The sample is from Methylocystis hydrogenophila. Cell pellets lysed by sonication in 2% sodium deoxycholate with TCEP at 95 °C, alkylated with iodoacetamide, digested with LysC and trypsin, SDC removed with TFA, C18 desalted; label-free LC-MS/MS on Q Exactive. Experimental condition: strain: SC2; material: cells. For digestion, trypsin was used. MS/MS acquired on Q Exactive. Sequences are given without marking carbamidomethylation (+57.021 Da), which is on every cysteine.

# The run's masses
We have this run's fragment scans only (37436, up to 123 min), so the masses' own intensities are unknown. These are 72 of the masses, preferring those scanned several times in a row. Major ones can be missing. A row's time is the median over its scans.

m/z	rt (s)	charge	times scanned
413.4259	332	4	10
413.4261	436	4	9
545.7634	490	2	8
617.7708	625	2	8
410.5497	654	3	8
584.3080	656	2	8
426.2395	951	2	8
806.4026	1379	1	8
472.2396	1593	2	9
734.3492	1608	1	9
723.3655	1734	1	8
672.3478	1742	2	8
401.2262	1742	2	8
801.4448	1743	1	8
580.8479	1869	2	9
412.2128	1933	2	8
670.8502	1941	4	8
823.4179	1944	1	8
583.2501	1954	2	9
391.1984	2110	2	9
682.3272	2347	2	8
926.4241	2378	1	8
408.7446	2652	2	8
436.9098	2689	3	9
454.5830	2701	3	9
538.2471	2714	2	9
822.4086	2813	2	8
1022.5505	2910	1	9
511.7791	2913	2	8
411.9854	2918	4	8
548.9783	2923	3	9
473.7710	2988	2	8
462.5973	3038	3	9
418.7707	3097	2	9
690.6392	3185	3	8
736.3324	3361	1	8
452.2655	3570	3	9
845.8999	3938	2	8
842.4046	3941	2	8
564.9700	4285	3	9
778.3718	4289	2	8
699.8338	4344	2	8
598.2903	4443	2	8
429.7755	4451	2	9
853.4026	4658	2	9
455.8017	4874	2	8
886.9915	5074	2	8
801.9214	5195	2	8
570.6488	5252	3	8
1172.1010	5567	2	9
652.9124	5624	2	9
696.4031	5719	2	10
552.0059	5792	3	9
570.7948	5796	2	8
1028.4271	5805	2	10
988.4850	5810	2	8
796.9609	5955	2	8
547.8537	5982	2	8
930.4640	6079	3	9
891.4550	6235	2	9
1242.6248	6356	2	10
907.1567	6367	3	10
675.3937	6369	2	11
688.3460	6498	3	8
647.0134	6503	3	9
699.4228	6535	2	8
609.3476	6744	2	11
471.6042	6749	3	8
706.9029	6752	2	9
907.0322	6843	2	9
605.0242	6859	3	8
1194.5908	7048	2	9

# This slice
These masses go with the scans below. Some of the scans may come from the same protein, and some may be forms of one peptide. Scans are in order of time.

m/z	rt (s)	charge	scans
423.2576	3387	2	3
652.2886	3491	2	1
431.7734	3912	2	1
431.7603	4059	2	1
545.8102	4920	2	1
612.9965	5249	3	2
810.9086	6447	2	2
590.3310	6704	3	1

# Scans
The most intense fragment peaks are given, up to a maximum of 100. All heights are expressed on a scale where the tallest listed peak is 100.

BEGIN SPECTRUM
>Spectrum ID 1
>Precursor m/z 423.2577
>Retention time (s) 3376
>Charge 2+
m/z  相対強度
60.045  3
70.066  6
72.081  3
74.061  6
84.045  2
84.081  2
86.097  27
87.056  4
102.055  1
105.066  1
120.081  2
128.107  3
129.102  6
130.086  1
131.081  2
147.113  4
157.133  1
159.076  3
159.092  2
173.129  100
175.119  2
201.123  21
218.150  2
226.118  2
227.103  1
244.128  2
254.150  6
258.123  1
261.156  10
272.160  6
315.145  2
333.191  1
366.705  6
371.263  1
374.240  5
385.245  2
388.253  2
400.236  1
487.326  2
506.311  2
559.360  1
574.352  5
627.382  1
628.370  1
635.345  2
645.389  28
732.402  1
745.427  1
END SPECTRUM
Likeliest peptide: none found

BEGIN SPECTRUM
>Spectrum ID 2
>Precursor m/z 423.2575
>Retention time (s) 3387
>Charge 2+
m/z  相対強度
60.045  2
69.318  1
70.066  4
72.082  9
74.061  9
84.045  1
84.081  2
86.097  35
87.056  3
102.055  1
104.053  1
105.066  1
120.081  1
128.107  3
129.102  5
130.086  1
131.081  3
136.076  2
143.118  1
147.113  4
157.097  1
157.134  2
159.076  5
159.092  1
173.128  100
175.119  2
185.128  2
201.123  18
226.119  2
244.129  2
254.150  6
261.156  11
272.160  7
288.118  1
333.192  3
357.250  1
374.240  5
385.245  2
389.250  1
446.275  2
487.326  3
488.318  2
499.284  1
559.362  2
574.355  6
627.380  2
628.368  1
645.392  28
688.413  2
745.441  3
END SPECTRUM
Likeliest peptide: TVAINSLK
How sure: speculative
Other contenders: TVIANSLK, speculative
Fragment matches (first sequence): 147.113 = y_1, 574.355 = y_5, 645.392 = y_6, 201.123 = b_2, 272.160 = b_3, 385.245 = b_4, 499.284 = b_5, 129.102 = y_1-H2O, 130.086 = y_1-NH3, 627.380 = y_6-H2O, 628.368 = y_6-NH3, 254.150 = b_3-H2O, 74.061 = a_1, 173.128 = a_2, 357.250 = a_4, 157.134 = int. AI-CO, 185.128 = int. AI, 60.045 = imm S, 72.082 = imm V, 84.081 = imm K-NH3, 86.097 = imm L/I, 87.056 = imm N

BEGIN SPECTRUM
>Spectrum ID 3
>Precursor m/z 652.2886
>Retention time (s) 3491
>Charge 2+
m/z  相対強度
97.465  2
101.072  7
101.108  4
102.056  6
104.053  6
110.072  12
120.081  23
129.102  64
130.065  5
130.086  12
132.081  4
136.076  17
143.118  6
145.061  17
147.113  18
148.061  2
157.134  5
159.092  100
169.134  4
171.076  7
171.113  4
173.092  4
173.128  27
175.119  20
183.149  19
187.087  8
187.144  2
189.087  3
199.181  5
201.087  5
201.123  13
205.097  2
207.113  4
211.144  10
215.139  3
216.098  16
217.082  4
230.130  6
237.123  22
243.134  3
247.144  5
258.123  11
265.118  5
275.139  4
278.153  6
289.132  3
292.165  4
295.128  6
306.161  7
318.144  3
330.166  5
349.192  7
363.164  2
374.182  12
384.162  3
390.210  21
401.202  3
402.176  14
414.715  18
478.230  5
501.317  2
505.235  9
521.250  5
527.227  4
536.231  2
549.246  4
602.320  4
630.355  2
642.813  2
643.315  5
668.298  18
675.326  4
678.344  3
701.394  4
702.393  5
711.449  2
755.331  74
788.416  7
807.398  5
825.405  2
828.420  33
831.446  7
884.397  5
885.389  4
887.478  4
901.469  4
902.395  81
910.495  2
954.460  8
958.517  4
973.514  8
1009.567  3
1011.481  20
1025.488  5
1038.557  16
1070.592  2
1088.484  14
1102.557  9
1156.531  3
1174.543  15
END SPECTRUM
Likeliest peptide: SGAWFSYDSQR
How sure: firm
Other contenders: nothing close
From: Protein RecA (recA, A0A3G8M5B8, Methylocystis rosea)
Fragment matches: 175.119 = y_1, 390.210 = y_3, 505.235 = y_4, 668.298 = y_5, 755.331 = y_6, 902.395 = y_7, 1088.484 = y_8, 145.061 = b_2, 216.098 = b_3, 402.176 = b_4, 549.246 = b_5, 884.397 = y_7-H2O, 536.231 = y_8-NH3(2+), 374.182 = a_4, 521.250 = a_5, 230.130 = int. AW-CO, 258.123 = int. AW, 101.072 = imm Q, 120.081 = imm F, 136.076 = imm Y, 159.092 = imm W
Looks chimeric with: KYGFESLEAMK, charge 2, m/z 651.82; its peaks: 147.113 = y_1, 278.153 = y_2, 292.165 = b_2, 349.192 = y_3, 478.230 = y_4, 954.460 = b_8, 1011.481 = y_9, 1025.488 = b_9, 1156.531 = b_10, 1174.543 = y_10

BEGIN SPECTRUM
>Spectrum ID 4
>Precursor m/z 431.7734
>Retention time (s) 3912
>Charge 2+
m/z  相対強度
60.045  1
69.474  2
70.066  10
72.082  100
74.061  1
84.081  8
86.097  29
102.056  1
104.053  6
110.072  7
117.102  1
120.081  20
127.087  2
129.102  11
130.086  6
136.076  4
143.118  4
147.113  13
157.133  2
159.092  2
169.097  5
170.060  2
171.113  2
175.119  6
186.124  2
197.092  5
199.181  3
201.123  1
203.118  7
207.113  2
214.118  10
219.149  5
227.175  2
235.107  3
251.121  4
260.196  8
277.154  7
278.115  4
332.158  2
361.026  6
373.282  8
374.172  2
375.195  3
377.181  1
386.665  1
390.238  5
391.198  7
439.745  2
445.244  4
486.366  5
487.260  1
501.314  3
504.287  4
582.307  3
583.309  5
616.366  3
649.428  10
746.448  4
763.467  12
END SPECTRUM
Likeliest peptide: VNYLLLK
How sure: firm
Other contenders: nothing close
From: DUF3422 family protein (EHO51_02490, A0A3G8M438, Methylocystis rosea)
Fragment matches: 147.113 = y_1, 260.196 = y_2, 373.282 = y_3, 486.366 = y_4, 649.428 = y_5, 763.467 = y_6, 214.118 = b_2, 377.181 = b_3, 129.102 = y_1-H2O, 130.086 = y_1-NH3, 746.448 = y_6-NH3, 197.092 = b_2-NH3, 186.124 = a_2, 199.181 = int. LL-CO, 227.175 = int. LL, 277.154 = int. YL, 278.115 = int. NY, 390.238 = int. YLL, 391.198 = int. NYL, 72.082 = imm V, 84.081 = imm K-NH3, 86.097 = imm L/I, 136.076 = imm Y

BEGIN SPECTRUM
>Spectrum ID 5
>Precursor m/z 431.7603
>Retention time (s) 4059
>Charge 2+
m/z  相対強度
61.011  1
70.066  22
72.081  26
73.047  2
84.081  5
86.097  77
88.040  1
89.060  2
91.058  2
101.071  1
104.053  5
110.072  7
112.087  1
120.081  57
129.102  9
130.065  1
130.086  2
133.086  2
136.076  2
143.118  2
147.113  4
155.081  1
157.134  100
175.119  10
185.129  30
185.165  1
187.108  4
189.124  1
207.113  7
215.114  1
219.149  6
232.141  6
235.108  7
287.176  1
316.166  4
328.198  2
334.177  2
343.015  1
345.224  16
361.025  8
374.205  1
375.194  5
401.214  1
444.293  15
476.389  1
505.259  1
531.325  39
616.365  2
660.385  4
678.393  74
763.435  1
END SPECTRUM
Likeliest peptide: AIFSVIGR
How sure: firm
Other contenders: nothing close
From: N-acetyltransferase (EHO51_02960, A0A3G8M1E3, Methylocystis rosea)
Fragment matches: 175.119 = y_1, 232.141 = y_2, 345.224 = y_3, 444.293 = y_4, 531.325 = y_5, 678.393 = y_6, 185.129 = b_2, 215.114 = y_2-NH3, 328.198 = y_3-NH3, 660.385 = y_6-H2O, 401.214 = b_4-H2O, 157.134 = a_2, 187.108 = int. SV, 207.113 = int. FS-CO, 235.108 = int. FS, 316.166 = int. FSV-H2O, 334.177 = int. FSV, 72.081 = imm V, 86.097 = imm L/I, 112.087 = imm R-NH3, 120.081 = imm F

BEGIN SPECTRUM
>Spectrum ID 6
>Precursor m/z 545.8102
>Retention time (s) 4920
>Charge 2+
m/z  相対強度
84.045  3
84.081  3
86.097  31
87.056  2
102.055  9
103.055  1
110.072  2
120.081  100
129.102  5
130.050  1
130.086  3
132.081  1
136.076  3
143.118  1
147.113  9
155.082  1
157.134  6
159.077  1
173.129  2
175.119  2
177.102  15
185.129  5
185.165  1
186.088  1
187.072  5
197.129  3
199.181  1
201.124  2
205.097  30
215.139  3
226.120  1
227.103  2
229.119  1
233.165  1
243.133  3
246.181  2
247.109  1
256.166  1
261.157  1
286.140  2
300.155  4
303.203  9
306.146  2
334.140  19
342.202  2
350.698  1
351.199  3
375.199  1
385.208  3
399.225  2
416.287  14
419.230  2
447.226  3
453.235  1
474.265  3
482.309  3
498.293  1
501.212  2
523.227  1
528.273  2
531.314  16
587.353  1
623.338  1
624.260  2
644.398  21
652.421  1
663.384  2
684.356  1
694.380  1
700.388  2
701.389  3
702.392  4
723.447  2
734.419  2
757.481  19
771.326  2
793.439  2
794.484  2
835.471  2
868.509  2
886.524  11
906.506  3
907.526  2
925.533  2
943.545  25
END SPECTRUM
Likeliest peptide: FGELIDLGVK
How sure: firm
Other contenders: nothing close
From: Protein RecA (recA, A0A3G8M5B8, Methylocystis rosea)
Fragment matches: 147.113 = y_1, 246.181 = y_2, 303.203 = y_3, 416.287 = y_4, 531.314 = y_5, 644.398 = y_6, 757.481 = y_7, 886.524 = y_8, 943.545 = y_9, 205.097 = b_2, 334.140 = b_3, 447.226 = b_4, 129.102 = y_1-H2O, 130.086 = y_1-NH3, 868.509 = y_8-H2O, 925.533 = y_9-H2O, 177.102 = a_2, 306.146 = a_3, 419.230 = a_4, 159.077 = int. GE-CO, 187.072 = int. GE, 201.124 = int. ID-CO, 215.139 = int. EL-CO, 229.119 = int. ID, 243.133 = int. EL, 286.140 = int. DLG, 300.155 = int. GEL, 342.202 = int. LID, 385.208 = int. DLGV, 399.225 = int. IDLG, 84.045 = imm E-H2O, 84.081 = imm K-NH3, 86.097 = imm L/I, 102.055 = imm E, 120.081 = imm F

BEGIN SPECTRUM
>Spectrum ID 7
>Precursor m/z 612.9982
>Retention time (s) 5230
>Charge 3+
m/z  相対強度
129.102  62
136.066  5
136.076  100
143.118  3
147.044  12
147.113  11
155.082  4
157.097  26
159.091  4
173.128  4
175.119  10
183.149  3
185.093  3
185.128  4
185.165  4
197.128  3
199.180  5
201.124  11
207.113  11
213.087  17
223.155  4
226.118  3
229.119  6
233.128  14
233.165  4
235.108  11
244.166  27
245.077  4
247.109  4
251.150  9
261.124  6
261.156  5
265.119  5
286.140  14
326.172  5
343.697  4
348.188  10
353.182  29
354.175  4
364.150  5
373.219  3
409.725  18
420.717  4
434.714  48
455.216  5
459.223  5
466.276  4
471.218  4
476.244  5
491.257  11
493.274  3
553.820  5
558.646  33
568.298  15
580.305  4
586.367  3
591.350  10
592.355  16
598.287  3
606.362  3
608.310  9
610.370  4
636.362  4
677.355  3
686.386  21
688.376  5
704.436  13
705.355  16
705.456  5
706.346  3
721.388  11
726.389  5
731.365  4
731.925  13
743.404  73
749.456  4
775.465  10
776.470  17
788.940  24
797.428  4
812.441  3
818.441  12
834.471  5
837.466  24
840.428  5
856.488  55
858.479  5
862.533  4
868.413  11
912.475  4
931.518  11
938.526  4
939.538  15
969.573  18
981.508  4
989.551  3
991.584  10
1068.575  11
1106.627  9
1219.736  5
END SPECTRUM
Likeliest peptide: YPDIELHLIGPLQSNK
How sure: firm
Other contenders: nothing close
From: Pyridoxal phosphate homeostasis protein (EHO51_02520, A0A3G8M147, Methylocystis rosea)
Fragment matches: 147.113 = y_1, 261.156 = y_2, 348.188 = y_3, 476.244 = y_4, 686.386 = y_6, 343.697 = y_6(2+), 743.404 = y_7, 856.488 = y_8, 969.573 = y_9, 1106.627 = y_10, 553.820 = y_10(2+), 1219.736 = y_11, 610.370 = y_11(2+), 788.940 = y_14(2+), 837.466 = y_15(2+), 558.646 = y_15(3+), 261.124 = b_2, 731.365 = b_6, 868.413 = b_7, 434.714 = b_7(2+), 981.508 = b_8, 491.257 = b_8(2+), 129.102 = y_1-H2O, 459.223 = y_4-NH3, 726.389 = y_7-NH3, 471.218 = b_4-H2O, 233.128 = a_2, 840.428 = a_7, 155.082 = int. GP, 185.093 = int. PD-CO, 201.124 = int. DI-CO, 213.087 = int. PD, 223.155 = int. LH-CO, 229.119 = int. DI, 251.150 = int. LH, 326.172 = int. PDI, 455.216 = int. PDIE, 493.274 = int. IELH, 568.298 = int. PDIEL, 705.355 = int. PDIELH, 136.076 = imm Y

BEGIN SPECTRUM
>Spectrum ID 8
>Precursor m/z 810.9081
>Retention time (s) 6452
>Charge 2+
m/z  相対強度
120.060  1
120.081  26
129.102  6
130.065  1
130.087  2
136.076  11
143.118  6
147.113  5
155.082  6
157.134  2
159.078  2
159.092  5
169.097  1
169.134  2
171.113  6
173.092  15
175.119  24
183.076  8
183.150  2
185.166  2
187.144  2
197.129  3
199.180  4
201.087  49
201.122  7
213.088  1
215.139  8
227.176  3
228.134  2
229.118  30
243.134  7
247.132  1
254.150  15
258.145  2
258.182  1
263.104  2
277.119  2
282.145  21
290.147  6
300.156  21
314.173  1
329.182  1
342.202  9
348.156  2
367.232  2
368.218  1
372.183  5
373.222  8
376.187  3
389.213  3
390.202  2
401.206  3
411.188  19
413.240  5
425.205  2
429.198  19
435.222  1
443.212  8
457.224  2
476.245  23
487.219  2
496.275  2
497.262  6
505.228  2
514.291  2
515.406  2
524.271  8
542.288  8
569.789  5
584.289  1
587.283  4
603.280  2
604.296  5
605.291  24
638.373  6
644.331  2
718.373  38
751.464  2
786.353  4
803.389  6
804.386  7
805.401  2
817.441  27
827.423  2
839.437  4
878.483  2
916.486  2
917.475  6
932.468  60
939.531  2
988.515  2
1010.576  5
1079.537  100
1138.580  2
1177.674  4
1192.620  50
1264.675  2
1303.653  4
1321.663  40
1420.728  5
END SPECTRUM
Likeliest peptide: EAVELFDVIESVDR
How sure: firm
Other contenders: nothing close
From: Pyridoxal phosphate homeostasis protein (EHO51_02520, A0A3G8M147, Methylocystis rosea)
Fragment matches: 175.119 = y_1, 290.147 = y_2, 389.213 = y_3, 476.245 = y_4, 605.291 = y_5, 718.373 = y_6, 817.441 = y_7, 932.468 = y_8, 1079.537 = y_9, 1192.620 = y_10, 1321.663 = y_11, 1420.728 = y_12, 201.087 = b_2, 300.156 = b_3, 429.198 = b_4, 542.288 = b_5, 804.386 = b_7, 372.183 = y_3-NH3, 587.283 = y_5-H2O, 1303.653 = y_11-H2O, 183.076 = b_2-H2O, 282.145 = b_3-H2O, 411.188 = b_4-H2O, 524.271 = b_5-H2O, 173.092 = a_2, 401.206 = a_4, 514.291 = a_5, 143.118 = int. AV-CO, 171.113 = int. AV, 201.122 = int. VE-CO, 215.139 = int. EL-CO, 229.118 = int. VE, 243.134 = int. EL, 263.104 = int. FD, 342.202 = int. VEL, 376.187 = int. LFD, 390.202 = int. ELF, 413.240 = int. AVEL, 505.228 = int. ELFD, 120.081 = imm F

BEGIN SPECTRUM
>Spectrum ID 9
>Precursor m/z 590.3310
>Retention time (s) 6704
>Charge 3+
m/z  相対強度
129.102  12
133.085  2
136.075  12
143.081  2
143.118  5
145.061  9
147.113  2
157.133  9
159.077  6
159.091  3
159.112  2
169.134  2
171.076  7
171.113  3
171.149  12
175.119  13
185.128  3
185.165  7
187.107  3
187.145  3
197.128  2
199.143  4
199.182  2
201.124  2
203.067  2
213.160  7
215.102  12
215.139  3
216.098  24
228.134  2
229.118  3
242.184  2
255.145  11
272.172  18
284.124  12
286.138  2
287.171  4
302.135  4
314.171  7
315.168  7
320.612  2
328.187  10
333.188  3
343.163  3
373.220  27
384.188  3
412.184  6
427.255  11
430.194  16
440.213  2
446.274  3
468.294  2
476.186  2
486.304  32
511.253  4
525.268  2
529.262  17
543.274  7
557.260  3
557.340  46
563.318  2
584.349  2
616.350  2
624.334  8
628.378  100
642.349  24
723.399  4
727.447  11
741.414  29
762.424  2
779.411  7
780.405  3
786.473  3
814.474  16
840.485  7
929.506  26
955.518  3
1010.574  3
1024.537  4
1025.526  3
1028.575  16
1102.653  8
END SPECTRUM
Likeliest peptide: SGAVDVLVVDSVAALTPR
How sure: firm
Other contenders: nothing close
From: Protein RecA (recA, A0A3G8M5B8, Methylocystis rosea)
Fragment matches: 175.119 = y_1, 272.172 = y_2, 373.220 = y_3, 486.304 = y_4, 557.340 = y_5, 628.378 = y_6, 727.447 = y_7, 814.474 = y_8, 929.506 = y_9, 1028.575 = y_10, 145.061 = b_2, 216.098 = b_3, 315.168 = b_4, 430.194 = b_5, 529.262 = b_6, 642.349 = b_7, 741.414 = b_8, 840.485 = b_9, 955.518 = b_10, 255.145 = y_2-NH3, 468.294 = y_4-H2O, 412.184 = b_5-H2O, 511.253 = b_6-H2O, 624.334 = b_7-H2O, 723.399 = b_8-H2O, 1024.537 = b_11-H2O, 287.171 = a_4, 143.081 = int. AA, 143.118 = int. AV-CO, 157.133 = int. AL-CO, 159.112 = int. SV-CO, 171.113 = int. AV, 171.149 = int. VV-CO, 185.128 = int. AL, 185.165 = int. VL-CO, 187.107 = int. SV, 187.145 = int. LT-CO, 197.128 = int. LT-H2O, 199.143 = int. VV, 203.067 = int. DS, 213.160 = int. VL, 215.102 = int. VD, 215.139 = int. LT, 228.134 = int. GAV, 284.124 = int. VDS-H2O, 286.138 = int. AVD, 302.135 = int. VDS, 314.171 = int. VDV, 328.187 = int. DVL, 343.163 = int. GAVD, 427.255 = int. VDVL

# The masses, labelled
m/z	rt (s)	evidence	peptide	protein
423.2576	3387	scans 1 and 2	TVAINSLK (only a guess)	-
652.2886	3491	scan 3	SGAWFSYDSQR	recA
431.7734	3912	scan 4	VNYLLLK	DUF3422 family protein (A0A3G8M438)
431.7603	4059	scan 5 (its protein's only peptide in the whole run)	AIFSVIGR	N-acetyltransferase (A0A3G8M1E3) (rests on one peptide)
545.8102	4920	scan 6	FGELIDLGVK	recA
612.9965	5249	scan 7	YPDIELHLIGPLQSNK	Pyridoxal phosphate homeostasis protein (A0A3G8M147)
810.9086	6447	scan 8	EAVELFDVIESVDR	Pyridoxal phosphate homeostasis protein (A0A3G8M147)
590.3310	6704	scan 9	SGAVDVLVVDSVAALTPR	recA

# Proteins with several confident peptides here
- Scans 3, 6 and 9: 3 peptides of Protein RecA (recA, A0A3G8M5B8, Methylocystis rosea). These scans cover residues 146-163, 282-291 and 298-308 of its 357 residues.
- Scans 7 and 8: 2 peptides of Pyridoxal phosphate homeostasis protein (EHO51_02520, A0A3G8M147, Methylocystis rosea). These scans cover residues 72-87 and 90-103 of its 223 residues.